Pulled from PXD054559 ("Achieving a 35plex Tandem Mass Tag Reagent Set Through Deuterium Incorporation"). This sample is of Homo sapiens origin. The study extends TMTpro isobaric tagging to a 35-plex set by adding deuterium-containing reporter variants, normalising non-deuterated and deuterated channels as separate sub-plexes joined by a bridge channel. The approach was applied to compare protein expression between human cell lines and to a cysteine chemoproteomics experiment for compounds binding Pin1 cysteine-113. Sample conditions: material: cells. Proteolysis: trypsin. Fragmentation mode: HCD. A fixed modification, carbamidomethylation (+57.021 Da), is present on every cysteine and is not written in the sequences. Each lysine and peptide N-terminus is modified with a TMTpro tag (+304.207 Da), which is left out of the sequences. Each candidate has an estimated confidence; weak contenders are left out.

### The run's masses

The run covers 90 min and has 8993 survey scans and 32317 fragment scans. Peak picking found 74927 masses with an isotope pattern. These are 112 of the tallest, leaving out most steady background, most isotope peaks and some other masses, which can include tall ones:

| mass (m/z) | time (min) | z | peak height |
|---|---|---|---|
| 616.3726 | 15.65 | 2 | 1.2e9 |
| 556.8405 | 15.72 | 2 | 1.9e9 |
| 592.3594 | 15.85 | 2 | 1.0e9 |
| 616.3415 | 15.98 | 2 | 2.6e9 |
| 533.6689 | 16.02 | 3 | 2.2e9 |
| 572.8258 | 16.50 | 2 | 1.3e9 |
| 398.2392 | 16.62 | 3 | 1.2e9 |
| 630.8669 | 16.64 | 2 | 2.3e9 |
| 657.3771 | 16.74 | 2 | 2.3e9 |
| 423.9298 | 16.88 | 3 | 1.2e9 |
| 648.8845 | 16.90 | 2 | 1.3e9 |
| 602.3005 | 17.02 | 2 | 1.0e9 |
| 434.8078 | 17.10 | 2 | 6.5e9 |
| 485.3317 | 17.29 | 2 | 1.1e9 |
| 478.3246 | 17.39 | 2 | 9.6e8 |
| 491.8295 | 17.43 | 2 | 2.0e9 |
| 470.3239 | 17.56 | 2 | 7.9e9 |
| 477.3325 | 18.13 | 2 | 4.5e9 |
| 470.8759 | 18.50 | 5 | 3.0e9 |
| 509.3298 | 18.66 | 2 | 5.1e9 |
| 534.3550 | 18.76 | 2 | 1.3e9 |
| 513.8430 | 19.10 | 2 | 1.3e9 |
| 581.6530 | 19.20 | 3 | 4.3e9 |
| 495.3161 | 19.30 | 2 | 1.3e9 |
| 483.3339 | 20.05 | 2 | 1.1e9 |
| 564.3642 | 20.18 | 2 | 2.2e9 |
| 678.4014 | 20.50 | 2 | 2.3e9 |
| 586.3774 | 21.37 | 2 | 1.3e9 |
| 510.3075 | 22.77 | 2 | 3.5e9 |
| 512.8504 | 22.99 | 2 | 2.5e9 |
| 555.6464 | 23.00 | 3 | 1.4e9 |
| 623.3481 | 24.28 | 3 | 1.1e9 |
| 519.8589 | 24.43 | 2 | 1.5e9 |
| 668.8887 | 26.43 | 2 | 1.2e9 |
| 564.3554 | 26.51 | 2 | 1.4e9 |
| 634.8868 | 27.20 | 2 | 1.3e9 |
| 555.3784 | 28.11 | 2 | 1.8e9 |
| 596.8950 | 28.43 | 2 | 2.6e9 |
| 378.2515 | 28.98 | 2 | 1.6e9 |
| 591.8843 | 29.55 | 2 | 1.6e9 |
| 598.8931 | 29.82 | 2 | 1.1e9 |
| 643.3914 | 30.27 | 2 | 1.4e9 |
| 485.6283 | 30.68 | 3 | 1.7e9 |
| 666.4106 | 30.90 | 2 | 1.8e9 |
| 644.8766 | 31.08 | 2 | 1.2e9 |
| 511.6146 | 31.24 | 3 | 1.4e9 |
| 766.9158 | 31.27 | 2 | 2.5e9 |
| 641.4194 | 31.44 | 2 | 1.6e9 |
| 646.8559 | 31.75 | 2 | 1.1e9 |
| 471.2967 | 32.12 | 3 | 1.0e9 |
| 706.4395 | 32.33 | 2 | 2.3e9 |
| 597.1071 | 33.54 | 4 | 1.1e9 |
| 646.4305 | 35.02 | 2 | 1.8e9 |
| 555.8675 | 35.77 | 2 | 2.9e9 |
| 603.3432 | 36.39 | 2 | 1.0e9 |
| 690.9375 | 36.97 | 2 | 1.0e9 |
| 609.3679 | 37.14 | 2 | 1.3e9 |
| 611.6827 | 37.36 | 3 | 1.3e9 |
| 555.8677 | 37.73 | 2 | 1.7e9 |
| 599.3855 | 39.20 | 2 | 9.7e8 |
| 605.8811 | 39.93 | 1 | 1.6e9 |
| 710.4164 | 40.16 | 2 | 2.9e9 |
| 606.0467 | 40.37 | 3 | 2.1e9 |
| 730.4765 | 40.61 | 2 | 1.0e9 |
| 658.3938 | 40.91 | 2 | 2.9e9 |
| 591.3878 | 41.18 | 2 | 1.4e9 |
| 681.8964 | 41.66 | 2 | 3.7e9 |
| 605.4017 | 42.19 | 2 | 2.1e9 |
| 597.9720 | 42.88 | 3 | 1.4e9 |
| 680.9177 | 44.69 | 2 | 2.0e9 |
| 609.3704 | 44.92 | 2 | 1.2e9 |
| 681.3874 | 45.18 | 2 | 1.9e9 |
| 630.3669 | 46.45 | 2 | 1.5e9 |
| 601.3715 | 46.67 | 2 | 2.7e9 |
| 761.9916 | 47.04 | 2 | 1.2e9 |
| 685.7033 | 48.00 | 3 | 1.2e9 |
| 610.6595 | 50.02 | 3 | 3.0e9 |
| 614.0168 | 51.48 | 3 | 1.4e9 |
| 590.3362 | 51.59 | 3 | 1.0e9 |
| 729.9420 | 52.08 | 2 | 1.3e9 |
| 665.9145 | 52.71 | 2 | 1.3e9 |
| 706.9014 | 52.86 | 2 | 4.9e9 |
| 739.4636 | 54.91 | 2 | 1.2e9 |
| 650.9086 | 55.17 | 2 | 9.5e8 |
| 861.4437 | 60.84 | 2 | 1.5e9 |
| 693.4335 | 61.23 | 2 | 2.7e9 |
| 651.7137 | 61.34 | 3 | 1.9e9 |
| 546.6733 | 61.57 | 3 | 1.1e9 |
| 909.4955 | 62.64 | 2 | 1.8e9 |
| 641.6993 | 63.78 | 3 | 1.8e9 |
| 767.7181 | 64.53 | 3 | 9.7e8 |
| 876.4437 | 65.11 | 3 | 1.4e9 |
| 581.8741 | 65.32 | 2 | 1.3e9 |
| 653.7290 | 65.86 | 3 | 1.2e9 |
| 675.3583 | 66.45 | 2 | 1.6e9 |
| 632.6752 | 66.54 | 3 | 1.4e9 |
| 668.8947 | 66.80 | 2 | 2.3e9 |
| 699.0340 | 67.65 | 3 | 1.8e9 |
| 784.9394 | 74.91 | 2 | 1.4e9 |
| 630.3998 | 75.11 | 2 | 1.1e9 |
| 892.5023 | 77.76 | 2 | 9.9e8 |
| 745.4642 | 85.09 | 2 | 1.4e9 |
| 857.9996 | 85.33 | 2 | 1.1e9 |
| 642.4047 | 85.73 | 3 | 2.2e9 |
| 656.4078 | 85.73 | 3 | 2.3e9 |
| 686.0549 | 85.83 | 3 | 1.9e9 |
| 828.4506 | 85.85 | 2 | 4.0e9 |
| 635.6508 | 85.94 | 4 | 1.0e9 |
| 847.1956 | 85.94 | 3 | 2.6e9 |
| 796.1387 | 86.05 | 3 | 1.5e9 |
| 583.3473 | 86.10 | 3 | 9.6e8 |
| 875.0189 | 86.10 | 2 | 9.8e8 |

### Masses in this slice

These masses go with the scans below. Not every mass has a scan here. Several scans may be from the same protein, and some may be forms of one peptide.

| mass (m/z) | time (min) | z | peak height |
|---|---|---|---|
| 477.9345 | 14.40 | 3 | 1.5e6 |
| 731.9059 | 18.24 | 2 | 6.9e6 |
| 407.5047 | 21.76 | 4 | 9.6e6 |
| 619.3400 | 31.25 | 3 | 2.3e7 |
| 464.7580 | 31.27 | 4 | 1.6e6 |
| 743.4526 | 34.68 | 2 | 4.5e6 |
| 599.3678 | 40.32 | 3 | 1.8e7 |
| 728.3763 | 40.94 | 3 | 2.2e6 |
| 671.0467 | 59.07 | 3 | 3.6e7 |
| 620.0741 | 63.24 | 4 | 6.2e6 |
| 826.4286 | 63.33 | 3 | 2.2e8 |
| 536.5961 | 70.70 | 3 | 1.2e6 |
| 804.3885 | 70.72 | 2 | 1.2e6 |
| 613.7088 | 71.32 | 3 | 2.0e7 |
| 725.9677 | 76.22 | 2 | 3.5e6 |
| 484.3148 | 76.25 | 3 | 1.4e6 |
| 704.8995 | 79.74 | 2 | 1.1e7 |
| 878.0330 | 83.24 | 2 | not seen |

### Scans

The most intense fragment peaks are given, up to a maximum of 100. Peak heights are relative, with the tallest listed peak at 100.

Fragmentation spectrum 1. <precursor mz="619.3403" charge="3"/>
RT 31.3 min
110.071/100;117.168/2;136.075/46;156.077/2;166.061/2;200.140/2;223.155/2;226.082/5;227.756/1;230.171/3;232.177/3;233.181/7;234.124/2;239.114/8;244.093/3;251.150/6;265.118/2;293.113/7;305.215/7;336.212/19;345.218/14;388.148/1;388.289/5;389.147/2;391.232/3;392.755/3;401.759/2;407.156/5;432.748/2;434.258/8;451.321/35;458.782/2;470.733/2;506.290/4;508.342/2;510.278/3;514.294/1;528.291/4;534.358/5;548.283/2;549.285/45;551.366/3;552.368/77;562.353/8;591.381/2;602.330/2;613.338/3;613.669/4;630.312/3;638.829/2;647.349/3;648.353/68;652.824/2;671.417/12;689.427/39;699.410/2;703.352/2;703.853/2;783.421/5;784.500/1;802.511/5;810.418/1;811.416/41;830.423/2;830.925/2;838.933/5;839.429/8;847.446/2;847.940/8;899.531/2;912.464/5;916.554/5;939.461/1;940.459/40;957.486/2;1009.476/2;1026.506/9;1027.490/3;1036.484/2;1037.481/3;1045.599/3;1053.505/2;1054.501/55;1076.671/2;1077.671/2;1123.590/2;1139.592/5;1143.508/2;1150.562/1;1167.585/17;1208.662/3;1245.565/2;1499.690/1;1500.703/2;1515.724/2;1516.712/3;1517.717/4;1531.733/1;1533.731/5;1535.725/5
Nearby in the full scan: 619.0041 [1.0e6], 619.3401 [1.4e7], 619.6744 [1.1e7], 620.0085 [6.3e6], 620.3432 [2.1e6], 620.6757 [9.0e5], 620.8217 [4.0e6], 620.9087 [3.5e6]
Peak labels:
* 451.321 = y1 +K
* 552.368 = y2 +T
* 689.427 = y3 +H
* 345.218 = y3 2+
* 802.511 = y4 +L
* 401.759 = y4 2+
* 916.554 = y5 +N
* 458.782 = y5 2+
* 1045.599 = y6 +E
* 1208.662 = y7 +Y
* 434.258 = b1 +E
* 549.285 = b2 +D
* 648.353 = b3 +V
* 811.416 = b4 +Y
* 940.459 = b5 +E
* 1054.501 = b6 +N
* 1167.585 = b7 +L
* 652.824 = b8 2+ +H
* 703.352 = b9 2+ +T
* 534.358 = y2-H2O
* 671.417 = y3-H2O
* 336.212 = y3-H2O 2+
* 784.500 = y4-H2O
* 392.755 = y4-H2O 2+
* 899.531 = y5-NH3
* 514.294 = y6-H2O 2+
* 1036.484 = b6-H2O
* 1037.481 = b6-NH3
* 1150.562 = b7-NH3
* 783.421 = a4
* 912.464 = a5
* 1026.506 = a6
* 1139.592 = a7
* 613.338 = p-H2O 3+
* 613.669 = p-NH3 3+
* 223.155 = LH-CO internal
* 226.082 = EN-H2O internal
* 239.114 = HT internal
* 244.093 = EN internal
* 251.150 = LH internal
* 265.118 = YE-CO internal
* 293.113 = YE internal
* 389.147 = YEN-H2O internal
* 407.156 = YEN internal
* 110.071 = H immonium
* 136.075 = Y immonium
* 305.215 = whole tag
* 703.853 = b9 2+ isotope
Proposed sequence: EDVYENLHTK, probability 0.99
Protein: Tyrosine-protein phosphatase non-receptor type 6 (PTPN6, P29350)

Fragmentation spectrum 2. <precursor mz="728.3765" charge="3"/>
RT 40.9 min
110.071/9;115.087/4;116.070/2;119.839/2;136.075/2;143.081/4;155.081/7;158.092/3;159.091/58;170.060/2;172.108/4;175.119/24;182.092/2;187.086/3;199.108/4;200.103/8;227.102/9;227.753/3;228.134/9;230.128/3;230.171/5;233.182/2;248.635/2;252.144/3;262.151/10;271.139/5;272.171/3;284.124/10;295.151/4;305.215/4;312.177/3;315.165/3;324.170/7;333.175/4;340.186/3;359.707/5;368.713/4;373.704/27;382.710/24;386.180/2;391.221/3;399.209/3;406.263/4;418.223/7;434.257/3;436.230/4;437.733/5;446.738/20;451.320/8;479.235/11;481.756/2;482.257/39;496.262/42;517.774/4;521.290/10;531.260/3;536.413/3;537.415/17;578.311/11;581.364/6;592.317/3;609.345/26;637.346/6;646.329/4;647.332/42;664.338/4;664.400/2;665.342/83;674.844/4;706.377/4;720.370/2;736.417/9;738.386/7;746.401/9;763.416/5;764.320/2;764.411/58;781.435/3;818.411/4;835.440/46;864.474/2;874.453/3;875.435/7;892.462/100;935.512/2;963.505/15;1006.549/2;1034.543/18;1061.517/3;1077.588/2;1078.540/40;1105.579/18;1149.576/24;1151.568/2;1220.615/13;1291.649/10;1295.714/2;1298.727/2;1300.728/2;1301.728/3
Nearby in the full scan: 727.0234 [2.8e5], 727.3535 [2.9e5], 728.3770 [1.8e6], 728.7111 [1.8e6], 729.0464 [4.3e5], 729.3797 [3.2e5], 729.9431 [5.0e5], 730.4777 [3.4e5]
Peak labels:
* 175.119 = y1 +R
* 312.177 = y2 +H
* 399.209 = y3 +S
* 496.262 = y4 +P
* 248.635 = y4 2+
* 609.345 = y5 +L
* 738.386 = y6 +E
* 835.440 = y7 +P
* 418.223 = y7 2+
* 446.738 = y8 2+ +G
* 1078.540 = y9 +W
* 1149.576 = y10 +A
* 1220.615 = y11 +A
* 646.329 = y12 2+ +A
* 406.263 = b1 +T
* 521.290 = b2 +D
* 578.311 = b3 +G
* 665.342 = b4 +S
* 764.411 = b5 +V
* 892.462 = b6 +Q
* 963.505 = b7 +A
* 1034.543 = b8 +A
* 1105.579 = b9 +A
* 1291.649 = b10 +W
* 158.092 = y1-NH3
* 295.151 = y2-NH3
* 479.235 = y4-NH3
* 592.317 = y5-NH3
* 720.370 = y6-H2O
* 818.411 = y7-NH3
* 437.733 = y8-H2O 2+
* 1061.517 = y9-NH3
* 531.260 = y9-NH3 2+
* 647.332 = b4-H2O
* 746.401 = b5-H2O
* 874.453 = b6-H2O
* 875.435 = b6-NH3
* 637.346 = a4
* 736.417 = a5
* 864.474 = a6
* 935.512 = a7
* 1006.549 = a8
* 1077.588 = a9
* 115.087 = AA-CO internal
* 143.081 = AA internal
* 155.081 = GP internal
* 172.108 = QA-CO internal
* 199.108 = PE-CO internal
* 200.103 = QA internal
* 227.102 = PE internal
* 228.134 = VQ internal
* 271.139 = QAA internal
* 284.124 = GPE internal
* 315.165 = SVQ internal
* 340.186 = PEL internal
* 386.180 = AAWG internal
* 110.071 = H immonium
* 159.091 = W immonium
* 305.215 = whole tag
Proposed sequence: TDGSVQAAAWGPELPSHR, probability 0.99
Protein: Holliday junction recognition protein (HJURP, Q8NCD3)

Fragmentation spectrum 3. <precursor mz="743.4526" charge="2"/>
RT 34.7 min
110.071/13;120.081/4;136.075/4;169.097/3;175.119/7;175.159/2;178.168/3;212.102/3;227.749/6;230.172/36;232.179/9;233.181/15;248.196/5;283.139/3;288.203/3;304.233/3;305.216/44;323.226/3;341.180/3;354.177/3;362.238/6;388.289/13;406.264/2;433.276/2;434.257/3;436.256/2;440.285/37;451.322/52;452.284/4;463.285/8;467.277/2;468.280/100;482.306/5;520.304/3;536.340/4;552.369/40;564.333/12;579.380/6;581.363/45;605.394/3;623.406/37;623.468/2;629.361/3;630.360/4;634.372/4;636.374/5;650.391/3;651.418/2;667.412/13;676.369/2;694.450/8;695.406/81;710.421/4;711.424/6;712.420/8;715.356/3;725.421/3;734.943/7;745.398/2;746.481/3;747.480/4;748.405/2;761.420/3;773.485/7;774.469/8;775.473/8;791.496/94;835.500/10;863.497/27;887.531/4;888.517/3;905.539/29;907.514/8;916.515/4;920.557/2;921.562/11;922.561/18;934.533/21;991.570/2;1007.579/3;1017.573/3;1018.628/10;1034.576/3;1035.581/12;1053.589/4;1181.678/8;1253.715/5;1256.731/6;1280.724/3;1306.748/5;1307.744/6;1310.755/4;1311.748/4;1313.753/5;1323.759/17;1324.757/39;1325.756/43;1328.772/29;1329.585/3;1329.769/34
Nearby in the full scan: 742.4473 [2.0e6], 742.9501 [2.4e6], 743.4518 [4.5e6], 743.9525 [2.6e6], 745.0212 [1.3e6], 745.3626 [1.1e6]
Peak labels:
* 451.322 = y1 +K
* 552.369 = y2 +T
* 623.406 = y3 +A
* 694.450 = y4 +A
* 791.496 = y5 +P
* 905.539 = y6 +N
* 1018.628 = y7 +I
* 468.280 = b1 +Y
* 581.363 = b2 +I
* 695.406 = b3 +N
* 863.497 = b5 +PA
* 934.533 = b6 +A
* 1035.581 = b7 +T
* 605.394 = y3-H2O
* 773.485 = y5-H2O
* 774.469 = y5-NH3
* 887.531 = y6-H2O
* 888.517 = y6-NH3
* 916.515 = b6-H2O
* 1017.573 = b7-H2O
* 440.285 = a1
* 667.412 = a3
* 835.500 = a5
* 734.943 = p-NH3 2+
* 169.097 = PA internal
* 212.102 = NP internal
* 283.139 = NPA internal
* 341.180 = PAAT internal
* 354.177 = NPAA internal
* 136.075 = Y immonium
* 305.216 = whole tag
Proposed sequence: YINPAATK, probability 0.99
Protein: RING-type E3 ubiquitin-protein ligase PPIL2 (PPIL2, Q13356)

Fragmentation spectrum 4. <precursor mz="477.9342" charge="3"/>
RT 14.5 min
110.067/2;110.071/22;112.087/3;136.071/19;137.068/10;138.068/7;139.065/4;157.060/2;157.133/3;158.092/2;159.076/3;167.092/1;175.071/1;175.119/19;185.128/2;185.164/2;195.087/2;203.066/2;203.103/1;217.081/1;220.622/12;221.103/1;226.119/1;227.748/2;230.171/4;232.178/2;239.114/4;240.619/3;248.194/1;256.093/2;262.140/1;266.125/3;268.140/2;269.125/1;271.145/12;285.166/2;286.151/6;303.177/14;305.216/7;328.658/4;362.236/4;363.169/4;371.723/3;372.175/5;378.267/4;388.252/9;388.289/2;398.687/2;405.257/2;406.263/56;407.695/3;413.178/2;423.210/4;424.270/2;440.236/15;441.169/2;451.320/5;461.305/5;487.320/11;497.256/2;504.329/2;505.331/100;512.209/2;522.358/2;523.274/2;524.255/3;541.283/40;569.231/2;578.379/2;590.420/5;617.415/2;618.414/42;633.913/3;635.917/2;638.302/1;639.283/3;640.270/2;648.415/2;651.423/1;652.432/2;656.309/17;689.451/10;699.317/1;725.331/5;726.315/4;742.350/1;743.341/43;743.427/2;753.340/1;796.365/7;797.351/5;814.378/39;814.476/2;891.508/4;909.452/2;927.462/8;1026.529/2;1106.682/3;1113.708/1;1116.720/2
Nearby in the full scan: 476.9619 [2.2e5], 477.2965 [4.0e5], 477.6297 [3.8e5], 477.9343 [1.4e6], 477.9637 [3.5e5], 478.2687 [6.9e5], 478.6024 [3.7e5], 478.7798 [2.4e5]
Peak labels:
* 175.119 = y1 +R
* 303.177 = y2 +Q
* 440.236 = y3 +H
* 220.622 = y3 2+
* 541.283 = y4 +T
* 271.145 = y4 2+
* 656.309 = y5 +D
* 328.658 = y5 2+
* 743.341 = y6 +S
* 372.175 = y6 2+
* 814.378 = y7 +A
* 407.695 = y7 2+
* 927.462 = y8 +L
* 1026.529 = y9 +V
* 406.263 = b1 +T
* 505.331 = b2 +V
* 618.414 = b3 +L
* 689.451 = b4 +A
* 891.508 = b6 +SD
* 158.092 = y1-NH3
* 285.166 = y2-H2O
* 286.151 = y2-NH3
* 423.210 = y3-NH3
* 523.274 = y4-H2O
* 524.255 = y4-NH3
* 262.140 = y4-H2O 2+
* 638.302 = y5-H2O
* 639.283 = y5-NH3
* 725.331 = y6-H2O
* 726.315 = y6-NH3
* 363.169 = y6-H2O 2+
* 796.365 = y7-H2O
* 797.351 = y7-NH3
* 398.687 = y7-H2O 2+
* 909.452 = y8-H2O
* 487.320 = b2-H2O
* 378.267 = a1
* 590.420 = a3
* 157.133 = LA-CO internal
* 159.076 = AS internal
* 175.071 = SD-CO internal
* 185.128 = LA internal
* 203.066 = SD internal
* 217.081 = DT internal
* 221.103 = TH-H2O internal
* 239.114 = TH internal
* 266.125 = HQ internal
* 441.169 = SDTH internal
* 110.071 = H immonium
* 112.087 = R-NH3 immonium
* 305.216 = whole tag
Proposed sequence: TVLASDTHQR, probability 0.99
Protein: WD repeat-containing protein 26 (WDR26, Q9H7D7)

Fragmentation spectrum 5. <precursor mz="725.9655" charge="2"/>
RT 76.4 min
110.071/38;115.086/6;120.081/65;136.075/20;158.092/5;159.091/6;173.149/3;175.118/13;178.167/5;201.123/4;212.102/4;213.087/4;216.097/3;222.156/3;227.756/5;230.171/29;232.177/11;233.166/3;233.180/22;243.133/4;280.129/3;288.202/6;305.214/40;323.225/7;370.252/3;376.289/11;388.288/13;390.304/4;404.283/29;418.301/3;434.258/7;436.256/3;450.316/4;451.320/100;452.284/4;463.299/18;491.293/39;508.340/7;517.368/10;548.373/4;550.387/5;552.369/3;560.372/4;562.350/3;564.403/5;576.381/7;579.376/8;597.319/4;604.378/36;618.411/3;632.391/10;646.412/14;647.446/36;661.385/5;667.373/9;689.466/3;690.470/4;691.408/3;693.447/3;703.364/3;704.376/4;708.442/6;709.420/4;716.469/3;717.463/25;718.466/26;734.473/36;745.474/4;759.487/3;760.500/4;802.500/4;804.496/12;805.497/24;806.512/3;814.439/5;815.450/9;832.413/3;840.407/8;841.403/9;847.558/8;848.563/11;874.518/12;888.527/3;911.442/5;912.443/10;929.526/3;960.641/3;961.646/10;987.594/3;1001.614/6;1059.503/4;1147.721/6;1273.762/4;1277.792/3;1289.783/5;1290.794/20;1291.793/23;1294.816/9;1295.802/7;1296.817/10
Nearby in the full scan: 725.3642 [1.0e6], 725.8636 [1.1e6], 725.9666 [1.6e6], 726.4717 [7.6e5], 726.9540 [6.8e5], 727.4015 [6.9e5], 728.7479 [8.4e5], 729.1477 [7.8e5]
Peak labels:
* 451.320 = y1 +K
* 550.387 = y2 +V
* 647.446 = y3 +P
* 734.473 = y4 +S
* 847.558 = y5 +I
* 960.641 = y6 +L
* 491.293 = b1 +W
* 604.378 = b2 +L
* 717.463 = b3 +I
* 804.496 = b4 +S
* 716.469 = y4-H2O
* 463.299 = a1
* 576.381 = a2
* 689.466 = a3
* 159.091 = W immonium
* 305.214 = whole tag
Proposed sequence: WLISPVK, probability 0.99
Protein: Holliday junction recognition protein (HJURP, Q8NCD3)

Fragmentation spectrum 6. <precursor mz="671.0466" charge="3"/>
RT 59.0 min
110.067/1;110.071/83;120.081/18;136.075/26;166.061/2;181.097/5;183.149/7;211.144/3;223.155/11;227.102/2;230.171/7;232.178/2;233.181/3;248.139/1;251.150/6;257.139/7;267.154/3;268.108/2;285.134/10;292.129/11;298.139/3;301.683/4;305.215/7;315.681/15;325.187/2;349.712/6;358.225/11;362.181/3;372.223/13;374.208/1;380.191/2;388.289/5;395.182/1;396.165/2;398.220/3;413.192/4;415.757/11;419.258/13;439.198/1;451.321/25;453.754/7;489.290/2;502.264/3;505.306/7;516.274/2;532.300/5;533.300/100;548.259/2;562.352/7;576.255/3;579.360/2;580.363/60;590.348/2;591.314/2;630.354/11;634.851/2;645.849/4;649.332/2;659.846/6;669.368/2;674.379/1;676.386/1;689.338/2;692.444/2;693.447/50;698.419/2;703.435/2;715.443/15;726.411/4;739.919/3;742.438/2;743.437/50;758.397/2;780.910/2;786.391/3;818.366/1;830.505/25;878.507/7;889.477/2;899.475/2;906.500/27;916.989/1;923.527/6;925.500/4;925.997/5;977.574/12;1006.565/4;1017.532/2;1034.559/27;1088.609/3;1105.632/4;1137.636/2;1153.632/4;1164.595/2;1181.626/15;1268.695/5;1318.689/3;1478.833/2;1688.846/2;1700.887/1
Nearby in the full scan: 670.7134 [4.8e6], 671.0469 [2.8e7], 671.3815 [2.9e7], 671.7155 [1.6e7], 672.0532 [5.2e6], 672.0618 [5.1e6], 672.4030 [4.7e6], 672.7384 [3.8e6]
Peak labels:
* 451.321 = y1 +K
* 580.363 = y2 +E
* 693.447 = y3 +I
* 830.505 = y4 +H
* 415.757 = y4 2+
* 977.574 = y5 +F
* 489.290 = y5 2+
* 1105.632 = y6 +Q
* 1268.695 = y7 +Y
* 634.851 = y7 2+
* 1478.833 = y9 +PI
* 739.919 = y9 2+
* 419.258 = b1 +N
* 533.300 = b2 +N
* 630.354 = b3 +P
* 743.437 = b4 +I
* 906.500 = b5 +Y
* 1034.559 = b6 +Q
* 1181.626 = b7 +F
* 1318.689 = b8 +H
* 659.846 = b8 2+
* 780.910 = b10 2+ +IE
* 562.352 = y2-H2O
* 1088.609 = y6-NH3
* 516.274 = b2-NH3
* 726.411 = b4-NH3
* 889.477 = b5-NH3
* 1017.532 = b6-NH3
* 1164.595 = b7-NH3
* 505.306 = a2
* 715.443 = a4
* 878.507 = a5
* 1006.565 = a6
* 1153.632 = a7
* 183.149 = PI-CO internal
* 211.144 = PI internal
* 223.155 = HI-CO internal
* 251.150 = HI internal
* 257.139 = FH-CO internal
* 285.134 = FH internal
* 292.129 = YQ internal
* 325.187 = NPI internal
* 362.181 = HIE-H2O internal
* 374.208 = PIY internal
* 380.191 = HIE internal
* 398.220 = FHI internal
* 413.192 = QFH internal
* 439.198 = YQF internal
* 502.264 = PIYQ internal
* 576.255 = YQFH internal
* 649.332 = PIYQF internal
* 786.391 = PIYQFH internal
* 110.071 = H immonium
* 120.081 = F immonium
* 136.075 = Y immonium
* 305.215 = whole tag
Proposed sequence: NNPIYQFHIEK, probability 0.99
Protein: Calpain-7 (CAPN7, Q9Y6W3)

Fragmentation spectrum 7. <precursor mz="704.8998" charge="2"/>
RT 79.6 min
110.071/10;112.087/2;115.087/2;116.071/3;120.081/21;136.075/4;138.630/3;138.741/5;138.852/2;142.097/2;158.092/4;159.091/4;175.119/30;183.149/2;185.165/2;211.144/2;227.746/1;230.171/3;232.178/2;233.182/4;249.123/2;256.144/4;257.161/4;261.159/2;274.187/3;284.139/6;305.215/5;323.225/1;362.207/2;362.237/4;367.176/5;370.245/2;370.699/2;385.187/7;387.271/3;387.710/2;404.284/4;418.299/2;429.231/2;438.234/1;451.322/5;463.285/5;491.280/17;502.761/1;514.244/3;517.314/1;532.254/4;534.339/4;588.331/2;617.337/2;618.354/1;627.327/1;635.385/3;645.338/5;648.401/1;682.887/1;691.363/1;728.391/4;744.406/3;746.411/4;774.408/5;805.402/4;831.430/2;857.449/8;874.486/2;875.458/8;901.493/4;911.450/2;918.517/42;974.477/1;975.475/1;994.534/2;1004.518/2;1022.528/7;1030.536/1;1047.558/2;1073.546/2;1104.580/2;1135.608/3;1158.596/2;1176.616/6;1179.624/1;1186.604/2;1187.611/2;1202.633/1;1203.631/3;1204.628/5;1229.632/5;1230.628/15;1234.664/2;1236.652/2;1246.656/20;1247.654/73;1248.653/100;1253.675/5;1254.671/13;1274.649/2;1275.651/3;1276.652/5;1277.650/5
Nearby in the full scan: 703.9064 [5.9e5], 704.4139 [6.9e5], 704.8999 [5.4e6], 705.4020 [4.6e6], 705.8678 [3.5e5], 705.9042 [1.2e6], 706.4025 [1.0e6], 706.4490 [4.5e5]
Peak labels:
* 175.119 = y1 +R
* 274.187 = y2 +V
* 387.271 = y3 +L
* 534.339 = y4 +F
* 635.385 = y5 +T
* 918.517 = y7 +PW
* 1047.558 = y8 +E
* 362.237 = b1 +G
* 491.280 = b2 +E
* 588.331 = b3 +P
* 774.408 = b4 +W
* 875.458 = b5 +T
* 1022.528 = b6 +F
* 1135.608 = b7 +L
* 158.092 = y1-NH3
* 257.161 = y2-NH3
* 370.245 = y3-NH3
* 517.314 = y4-NH3
* 618.354 = y5-NH3
* 901.493 = y7-NH3
* 1030.536 = y8-NH3
* 857.449 = b5-H2O
* 1004.518 = b6-H2O
* 463.285 = a2
* 746.411 = a4
* 994.534 = a6
* 362.207 = TFL internal
* 367.176 = PWT-H2O internal
* 385.187 = PWT internal
* 532.254 = PWTF internal
* 645.338 = PWTFL internal
* 744.406 = PWTFLV internal
* 112.087 = R-NH3 immonium
* 120.081 = F immonium
* 159.091 = W immonium
* 305.215 = whole tag
Proposed sequence: GEPWTFLVR, probability 0.99
Protein: Tyrosine-protein phosphatase non-receptor type 6 (PTPN6, P29350)

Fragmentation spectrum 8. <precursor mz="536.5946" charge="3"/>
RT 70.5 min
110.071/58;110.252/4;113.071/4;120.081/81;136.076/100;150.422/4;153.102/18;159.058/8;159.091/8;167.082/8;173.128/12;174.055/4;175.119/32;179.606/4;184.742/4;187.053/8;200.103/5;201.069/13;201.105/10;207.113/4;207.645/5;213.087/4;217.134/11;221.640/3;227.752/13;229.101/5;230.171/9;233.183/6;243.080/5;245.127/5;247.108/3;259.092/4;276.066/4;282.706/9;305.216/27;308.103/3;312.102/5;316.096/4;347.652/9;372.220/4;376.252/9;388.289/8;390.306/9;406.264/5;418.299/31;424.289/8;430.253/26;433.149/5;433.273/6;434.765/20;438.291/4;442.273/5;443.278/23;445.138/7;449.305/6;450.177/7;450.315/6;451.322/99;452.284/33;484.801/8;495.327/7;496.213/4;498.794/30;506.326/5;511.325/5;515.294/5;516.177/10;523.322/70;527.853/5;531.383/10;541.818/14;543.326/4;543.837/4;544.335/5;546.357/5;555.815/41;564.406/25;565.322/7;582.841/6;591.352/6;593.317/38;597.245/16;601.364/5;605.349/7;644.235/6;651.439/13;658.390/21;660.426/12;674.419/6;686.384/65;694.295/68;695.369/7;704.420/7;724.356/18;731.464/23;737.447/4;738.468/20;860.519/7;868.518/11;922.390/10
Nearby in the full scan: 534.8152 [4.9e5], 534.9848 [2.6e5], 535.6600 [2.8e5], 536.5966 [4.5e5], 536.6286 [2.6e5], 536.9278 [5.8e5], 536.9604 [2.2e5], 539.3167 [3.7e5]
Peak labels:
* 175.119 = y1 +R
* 450.177 = y3 +CD
* 597.245 = y4 +F
* 694.295 = y5 +P
* 347.652 = y5 2+
* 922.390 = y7 +PM
* 452.284 = b1 +F
* 523.322 = b2 +A
* 686.384 = b3 +Y
* 433.149 = y3-NH3
* 424.289 = a1
* 495.327 = a2
* 658.390 = a3
* 120.081 = F immonium
* 136.076 = Y immonium
* 305.216 = whole tag
Proposed sequence: FAYPMPFCDR, probability 0.99
Protein: Calpain-7 (CAPN7, Q9Y6W3)

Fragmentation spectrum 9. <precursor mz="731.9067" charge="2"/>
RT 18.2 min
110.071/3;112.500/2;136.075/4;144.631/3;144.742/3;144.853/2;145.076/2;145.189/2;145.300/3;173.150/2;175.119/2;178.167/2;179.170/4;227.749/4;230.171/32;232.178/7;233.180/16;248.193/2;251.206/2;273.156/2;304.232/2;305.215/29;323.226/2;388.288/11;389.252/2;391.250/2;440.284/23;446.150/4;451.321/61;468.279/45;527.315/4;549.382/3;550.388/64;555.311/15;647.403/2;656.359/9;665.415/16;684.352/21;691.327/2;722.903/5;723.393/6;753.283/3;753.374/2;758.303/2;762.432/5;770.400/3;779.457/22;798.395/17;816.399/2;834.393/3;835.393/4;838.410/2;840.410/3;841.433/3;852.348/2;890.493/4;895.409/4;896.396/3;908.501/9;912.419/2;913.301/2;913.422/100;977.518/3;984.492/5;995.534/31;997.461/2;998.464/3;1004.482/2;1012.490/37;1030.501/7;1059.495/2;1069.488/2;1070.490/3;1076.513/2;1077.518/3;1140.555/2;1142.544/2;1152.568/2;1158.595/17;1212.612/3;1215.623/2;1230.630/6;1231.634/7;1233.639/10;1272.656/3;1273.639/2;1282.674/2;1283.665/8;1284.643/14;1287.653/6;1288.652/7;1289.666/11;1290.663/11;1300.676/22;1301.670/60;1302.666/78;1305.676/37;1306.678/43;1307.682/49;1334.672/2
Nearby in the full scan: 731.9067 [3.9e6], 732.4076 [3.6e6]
Peak labels:
* 451.321 = y1 +K
* 550.388 = y2 +V
* 665.415 = y3 +D
* 779.457 = y4 +N
* 908.501 = y5 +E
* 995.534 = y6 +S
* 468.279 = b1 +Y
* 555.311 = b2 +S
* 684.352 = b3 +E
* 798.395 = b4 +N
* 913.422 = b5 +D
* 1012.490 = b6 +V
* 647.403 = y3-H2O
* 762.432 = y4-NH3
* 890.493 = y5-H2O
* 977.518 = y6-H2O
* 895.409 = b5-H2O
* 896.396 = b5-NH3
* 440.284 = a1
* 527.315 = a2
* 656.359 = a3
* 770.400 = a4
* 984.492 = a6
* 722.903 = p-H2O 2+
* 723.393 = p-NH3 2+
* 446.150 = SEND internal
* 136.075 = Y immonium
* 305.215 = whole tag
Proposed sequence: YSENDVK, probability 0.99
Protein: Calpain-7 (CAPN7, Q9Y6W3)

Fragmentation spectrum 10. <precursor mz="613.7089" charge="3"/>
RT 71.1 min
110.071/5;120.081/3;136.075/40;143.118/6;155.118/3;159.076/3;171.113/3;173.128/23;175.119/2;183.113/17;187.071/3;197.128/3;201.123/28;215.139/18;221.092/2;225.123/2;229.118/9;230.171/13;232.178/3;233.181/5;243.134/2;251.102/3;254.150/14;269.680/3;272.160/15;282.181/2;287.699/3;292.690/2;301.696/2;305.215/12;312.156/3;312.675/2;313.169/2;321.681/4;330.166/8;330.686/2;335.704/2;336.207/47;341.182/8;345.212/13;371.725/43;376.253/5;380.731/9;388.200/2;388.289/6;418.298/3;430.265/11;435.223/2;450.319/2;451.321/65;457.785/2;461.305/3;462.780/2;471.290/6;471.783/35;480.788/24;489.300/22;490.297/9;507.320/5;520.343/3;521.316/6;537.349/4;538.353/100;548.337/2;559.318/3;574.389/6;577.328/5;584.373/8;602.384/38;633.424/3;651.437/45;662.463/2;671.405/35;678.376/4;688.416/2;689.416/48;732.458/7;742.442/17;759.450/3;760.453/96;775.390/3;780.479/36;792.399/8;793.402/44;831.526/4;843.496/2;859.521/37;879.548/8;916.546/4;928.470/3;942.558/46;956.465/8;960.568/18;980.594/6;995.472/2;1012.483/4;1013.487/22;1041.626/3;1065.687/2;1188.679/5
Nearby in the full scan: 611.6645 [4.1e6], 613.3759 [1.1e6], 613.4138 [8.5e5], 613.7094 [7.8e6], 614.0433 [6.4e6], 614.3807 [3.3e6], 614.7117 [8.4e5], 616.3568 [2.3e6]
Peak labels:
* 451.321 = y1 +K
* 538.353 = y2 +S
* 269.680 = y2 2+
* 651.437 = y3 +L
* 780.479 = y4 +E
* 879.548 = y5 +V
* 980.594 = y6 +T
* 489.300 = b2 +PS
* 602.384 = b3 +I
* 689.416 = b4 +S
* 760.453 = b5 +A
* 859.521 = b6 +V
* 960.568 = b7 +T
* 1188.679 = b9 +VE
* 520.343 = y2-H2O
* 633.424 = y3-H2O
* 471.290 = b2-H2O
* 584.373 = b3-H2O
* 671.405 = b4-H2O
* 742.442 = b5-H2O
* 942.558 = b7-H2O
* 1041.626 = b8-H2O
* 461.305 = a2
* 574.389 = a3
* 732.458 = a5
* 831.526 = a6
* 143.118 = AV-CO internal
* 159.076 = SA internal
* 171.113 = AV internal
* 173.128 = SI-CO internal
* 183.113 = SI-H2O internal
* 201.123 = SI internal
* 215.139 = EL-CO internal
* 225.123 = EL-H2O internal
* 229.118 = VE internal
* 243.134 = EL internal
* 254.150 = ISA-H2O internal
* 272.160 = ISA internal
* 312.156 = TVE-H2O internal
* 330.166 = TVE internal
* 305.215 = whole tag
Proposed sequence: PSISAVTVELSK, probability 0.99
Protein: COMM domain-containing protein 9 (COMMD9, Q9P000)

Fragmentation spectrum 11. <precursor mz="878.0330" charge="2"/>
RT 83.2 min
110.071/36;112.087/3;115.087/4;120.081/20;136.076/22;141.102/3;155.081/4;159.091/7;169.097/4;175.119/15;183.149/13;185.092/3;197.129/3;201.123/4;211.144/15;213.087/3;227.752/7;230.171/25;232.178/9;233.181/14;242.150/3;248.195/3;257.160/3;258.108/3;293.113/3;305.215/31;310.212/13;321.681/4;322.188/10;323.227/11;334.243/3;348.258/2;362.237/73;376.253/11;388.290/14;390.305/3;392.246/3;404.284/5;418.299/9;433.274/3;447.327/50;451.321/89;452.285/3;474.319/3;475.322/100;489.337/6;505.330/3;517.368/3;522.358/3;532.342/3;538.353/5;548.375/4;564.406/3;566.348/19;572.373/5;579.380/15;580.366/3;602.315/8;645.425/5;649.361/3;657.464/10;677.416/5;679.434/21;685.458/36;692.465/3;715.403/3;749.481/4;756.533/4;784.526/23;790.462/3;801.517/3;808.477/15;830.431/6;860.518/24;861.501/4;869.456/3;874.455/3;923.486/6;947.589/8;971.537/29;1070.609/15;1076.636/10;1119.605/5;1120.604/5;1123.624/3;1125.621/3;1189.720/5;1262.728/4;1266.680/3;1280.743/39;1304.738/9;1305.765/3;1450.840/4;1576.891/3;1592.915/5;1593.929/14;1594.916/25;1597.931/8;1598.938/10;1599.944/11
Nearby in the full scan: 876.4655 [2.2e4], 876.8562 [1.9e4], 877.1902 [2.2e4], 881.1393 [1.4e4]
Peak labels:
* 451.321 = y1 +K
* 566.348 = y2 +D
* 679.434 = y3 +L
* 808.477 = y4 +E
* 971.537 = y5 +Y
* 1070.609 = y6 +V
* 1280.743 = y8 +PI
* 362.237 = b1 +G
* 475.322 = b2 +I
* 572.373 = b3 +P
* 685.458 = b4 +I
* 784.526 = b5 +V
* 947.589 = b6 +Y
* 1076.636 = b7 +E
* 1189.720 = b8 +L
* 1304.738 = b9 +D
* 790.462 = y4-H2O
* 1262.728 = y8-H2O
* 334.243 = a1
* 447.327 = a2
* 657.464 = a4
* 756.533 = a5
* 183.149 = IP-CO internal
* 211.144 = IP internal
* 293.113 = YE internal
* 310.212 = PIV internal
* 715.403 = PIVYEL internal
* 136.076 = Y immonium
* 305.215 = whole tag
Proposed sequence: GIPIVYELDK, probability 0.99
Protein: Phosphoglycerate mutase 1 (PGAM1, P18669) (or a close relative)

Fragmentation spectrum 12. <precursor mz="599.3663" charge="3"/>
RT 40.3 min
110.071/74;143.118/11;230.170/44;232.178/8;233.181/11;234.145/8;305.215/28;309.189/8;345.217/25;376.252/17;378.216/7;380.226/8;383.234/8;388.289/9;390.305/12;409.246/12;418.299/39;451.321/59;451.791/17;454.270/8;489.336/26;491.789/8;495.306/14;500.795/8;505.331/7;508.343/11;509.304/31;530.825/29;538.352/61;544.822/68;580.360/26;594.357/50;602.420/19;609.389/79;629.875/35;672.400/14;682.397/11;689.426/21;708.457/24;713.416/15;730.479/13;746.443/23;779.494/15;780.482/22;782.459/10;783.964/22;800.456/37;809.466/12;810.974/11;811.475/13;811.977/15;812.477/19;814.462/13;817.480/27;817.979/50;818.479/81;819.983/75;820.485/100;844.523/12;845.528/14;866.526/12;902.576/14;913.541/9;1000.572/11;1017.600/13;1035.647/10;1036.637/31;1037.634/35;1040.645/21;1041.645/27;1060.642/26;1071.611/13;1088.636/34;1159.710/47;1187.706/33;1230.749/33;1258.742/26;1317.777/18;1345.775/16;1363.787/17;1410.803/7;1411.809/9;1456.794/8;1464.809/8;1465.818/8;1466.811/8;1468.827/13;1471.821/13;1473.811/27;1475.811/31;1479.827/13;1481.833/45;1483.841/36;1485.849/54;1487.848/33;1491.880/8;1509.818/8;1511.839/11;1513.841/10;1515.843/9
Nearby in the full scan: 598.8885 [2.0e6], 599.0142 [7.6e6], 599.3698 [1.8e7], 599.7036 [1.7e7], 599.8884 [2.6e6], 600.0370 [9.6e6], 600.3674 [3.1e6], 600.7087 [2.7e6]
Peak labels:
* 451.321 = y1 +K
* 538.352 = y2 +S
* 609.389 = y3 +A
* 708.457 = y4 +V
* 779.494 = y5 +A
* 866.526 = y6 +S
* 418.299 = b1 +I
* 689.426 = b3 +RD
* 345.217 = b3 2+
* 817.480 = b4 +Q
* 409.246 = b4 2+
* 1017.600 = b6 +LS
* 509.304 = b6 2+
* 1088.636 = b7 +A
* 544.822 = b7 2+
* 1187.706 = b8 +V
* 594.357 = b8 2+
* 1258.742 = b9 +A
* 629.875 = b9 2+
* 1345.775 = b10 +S
* 672.400 = b3-NH3
* 800.456 = b4-NH3
* 913.541 = b5-NH3
* 1000.572 = b6-NH3
* 500.795 = b6-NH3 2+
* 1071.611 = b7-NH3
* 390.305 = a1
* 1060.642 = a7
* 1159.710 = a8
* 1230.749 = a9
* 1317.777 = a10
* 305.215 = whole tag
Proposed sequence: IRDQLSAVASK, probability 0.99
Protein: COMM domain-containing protein 9 (COMMD9, Q9P000)

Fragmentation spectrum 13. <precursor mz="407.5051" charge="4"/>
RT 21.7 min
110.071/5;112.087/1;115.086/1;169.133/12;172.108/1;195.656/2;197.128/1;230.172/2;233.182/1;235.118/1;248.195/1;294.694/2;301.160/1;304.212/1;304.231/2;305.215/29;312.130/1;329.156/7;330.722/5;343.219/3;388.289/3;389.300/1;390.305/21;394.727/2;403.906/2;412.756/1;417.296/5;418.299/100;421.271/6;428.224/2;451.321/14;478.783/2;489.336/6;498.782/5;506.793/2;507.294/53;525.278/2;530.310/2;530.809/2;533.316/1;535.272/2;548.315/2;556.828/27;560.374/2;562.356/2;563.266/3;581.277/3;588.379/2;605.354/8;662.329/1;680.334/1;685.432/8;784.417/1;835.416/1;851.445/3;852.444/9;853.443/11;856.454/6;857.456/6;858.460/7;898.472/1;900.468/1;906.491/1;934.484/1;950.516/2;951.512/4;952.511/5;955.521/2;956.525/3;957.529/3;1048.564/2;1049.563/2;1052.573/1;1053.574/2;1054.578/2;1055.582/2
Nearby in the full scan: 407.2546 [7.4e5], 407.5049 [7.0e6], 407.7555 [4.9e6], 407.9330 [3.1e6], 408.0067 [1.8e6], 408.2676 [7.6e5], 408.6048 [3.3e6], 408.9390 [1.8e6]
Peak labels:
* 451.321 = y1 +K
* 588.379 = y2 +H
* 294.694 = y2 2+
* 685.432 = y3 +P
* 343.219 = y3 2+
* 421.271 = y4 2+ +R
* 478.783 = y5 2+ +D
* 507.294 = y6 2+ +G
* 556.828 = y7 2+ +V
* 605.354 = y8 2+ +P
* 403.906 = y8 3+
* 418.299 = b1 +L
* 412.756 = y4-NH3 2+
* 498.782 = y6-NH3 2+
* 548.315 = y7-NH3 2+
* 390.305 = a1
* 169.133 = PV-CO internal
* 197.128 = PV internal
* 235.118 = PH internal
* 329.156 = GDR internal
* 428.224 = VGDR internal
* 525.278 = PVGDR internal
* 110.071 = H immonium
* 112.087 = R-NH3 immonium
* 305.215 = whole tag
Proposed sequence: LPVGDRPHK, probability 0.99
Protein: Zinc finger protein 3 (ZNF3, P17036)

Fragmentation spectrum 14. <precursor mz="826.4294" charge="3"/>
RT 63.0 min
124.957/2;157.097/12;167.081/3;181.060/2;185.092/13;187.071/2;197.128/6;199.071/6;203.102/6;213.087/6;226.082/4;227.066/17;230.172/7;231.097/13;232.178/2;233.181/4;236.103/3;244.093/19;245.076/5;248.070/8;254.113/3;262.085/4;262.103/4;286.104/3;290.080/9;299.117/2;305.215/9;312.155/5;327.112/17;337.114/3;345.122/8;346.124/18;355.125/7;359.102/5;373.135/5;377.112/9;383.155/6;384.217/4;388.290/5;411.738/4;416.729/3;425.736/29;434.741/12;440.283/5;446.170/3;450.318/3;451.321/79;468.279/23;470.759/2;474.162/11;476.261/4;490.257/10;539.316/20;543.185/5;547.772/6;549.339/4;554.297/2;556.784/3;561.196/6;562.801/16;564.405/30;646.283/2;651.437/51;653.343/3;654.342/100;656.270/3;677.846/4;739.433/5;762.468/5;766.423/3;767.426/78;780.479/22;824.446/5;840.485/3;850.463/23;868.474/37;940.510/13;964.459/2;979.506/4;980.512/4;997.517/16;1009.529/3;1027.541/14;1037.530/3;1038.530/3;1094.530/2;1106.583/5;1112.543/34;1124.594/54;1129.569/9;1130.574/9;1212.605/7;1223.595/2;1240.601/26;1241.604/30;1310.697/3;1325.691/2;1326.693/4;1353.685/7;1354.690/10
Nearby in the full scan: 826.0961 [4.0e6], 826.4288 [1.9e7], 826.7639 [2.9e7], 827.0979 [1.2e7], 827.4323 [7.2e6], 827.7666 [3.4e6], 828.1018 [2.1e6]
Peak labels:
* 451.321 = y1 +K
* 564.405 = y2 +L
* 651.437 = y3 +S
* 780.479 = y4 +E
* 940.510 = y5 +C
* 470.759 = y5 2+
* 1027.541 = y6 +S
* 1124.594 = y7 +P
* 562.801 = y7 2+
* 468.279 = b1 +Y
* 539.316 = b2 +A
* 654.342 = b3 +D
* 767.426 = b4 +L
* 868.474 = b5 +T
* 997.517 = b6 +E
* 1112.543 = b7 +D
* 1240.601 = b8 +Q
* 1353.685 = b9 +L
* 762.468 = y4-H2O
* 1009.529 = y6-H2O
* 1106.583 = y7-H2O
* 850.463 = b5-H2O
* 979.506 = b6-H2O
* 1094.530 = b7-H2O
* 440.283 = a1
* 739.433 = a4
* 840.485 = a5
* 1212.605 = a8
* 1325.691 = a9
* 157.097 = PS-CO internal
* 167.081 = PS-H2O internal
* 185.092 = PS internal
* 187.071 = AD internal
* 203.102 = TE-CO internal
* 213.087 = TE-H2O internal
* 227.066 = ED-H2O internal
* 231.097 = TE internal
* 244.093 = DQ internal
* 245.076 = ED internal
* 248.070 = SC internal
* 262.085 = CE-CO internal
* 290.080 = CE internal
* 327.112 = PSC-H2O internal
* 345.122 = PSC internal
* 346.124 = TED internal
* 355.125 = EDQ-H2O internal
* 359.102 = SCE-H2O internal
* 373.135 = EDQ internal
* 377.112 = SCE internal
* 474.162 = PSCE internal
* 561.196 = PSCES internal
* 305.215 = whole tag
* 980.512 = b6-H2O isotope
* 1241.604 = b8 isotope
* 1354.690 = b9 isotope
Proposed sequence: YADLTEDQLPSCESLK, probability 0.99
Protein: Phosphoglycerate mutase 1 (PGAM1, P18669)

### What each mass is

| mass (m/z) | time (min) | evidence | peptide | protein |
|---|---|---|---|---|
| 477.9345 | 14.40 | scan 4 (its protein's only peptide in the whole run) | TVLASDTHQR | WDR26 (rests on one peptide) |
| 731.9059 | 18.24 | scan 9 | YSENDVK | CAPN7 |
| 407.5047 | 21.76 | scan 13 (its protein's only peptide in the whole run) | LPVGDRPHK | ZNF3 (rests on one peptide) |
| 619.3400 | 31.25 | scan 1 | EDVYENLHTK | PTPN6 |
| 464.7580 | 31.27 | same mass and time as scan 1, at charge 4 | EDVYENLHTK | PTPN6 |
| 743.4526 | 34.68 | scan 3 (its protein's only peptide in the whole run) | YINPAATK | PPIL2 (rests on one peptide) |
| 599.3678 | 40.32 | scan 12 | IRDQLSAVASK | COMMD9 |
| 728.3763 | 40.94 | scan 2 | TDGSVQAAAWGPELPSHR | HJURP |
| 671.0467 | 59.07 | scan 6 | NNPIYQFHIEK | CAPN7 |
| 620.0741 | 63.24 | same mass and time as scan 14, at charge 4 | YADLTEDQLPSCESLK | PGAM1 |
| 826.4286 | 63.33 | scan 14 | YADLTEDQLPSCESLK | PGAM1 |
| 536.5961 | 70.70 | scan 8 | FAYPMPFCDR | CAPN7 |
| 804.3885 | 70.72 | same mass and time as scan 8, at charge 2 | FAYPMPFCDR | CAPN7 |
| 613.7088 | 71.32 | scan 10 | PSISAVTVELSK | COMMD9 |
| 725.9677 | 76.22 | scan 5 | WLISPVK | HJURP |
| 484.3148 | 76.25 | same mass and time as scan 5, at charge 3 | WLISPVK | HJURP |
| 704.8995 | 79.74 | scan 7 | GEPWTFLVR | PTPN6 |
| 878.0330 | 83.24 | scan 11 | GIPIVYELDK | PGAM1 (or a close relative) |

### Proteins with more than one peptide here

- Scans 1 and 7: 2 peptides of Tyrosine-protein phosphatase non-receptor type 6 (PTPN6, P29350). These scans cover residues 128-136 and 561-570 of its 595 residues.
- Scans 2 and 5: 2 peptides of Holliday junction recognition protein (HJURP, Q8NCD3). These scans cover residues 90-107 and 409-415 of its 748 residues.
- Scans 6, 8 and 9: 3 peptides of Calpain-7 (CAPN7, Q9Y6W3). These scans cover residues 235-244, 489-495 and 713-723 of its 813 residues.
- Scans 10 and 12: 2 peptides of COMM domain-containing protein 9 (COMMD9, Q9P000). These scans cover residues 164-175 and 188-198 of its 198 residues.
- Scans 11 and 14: 2 peptides of Phosphoglycerate mutase 1 (PGAM1, P18669). These scans cover residues 142-157 and 213-222 of its 254 residues. 1 of the peptides could also come from a close relative.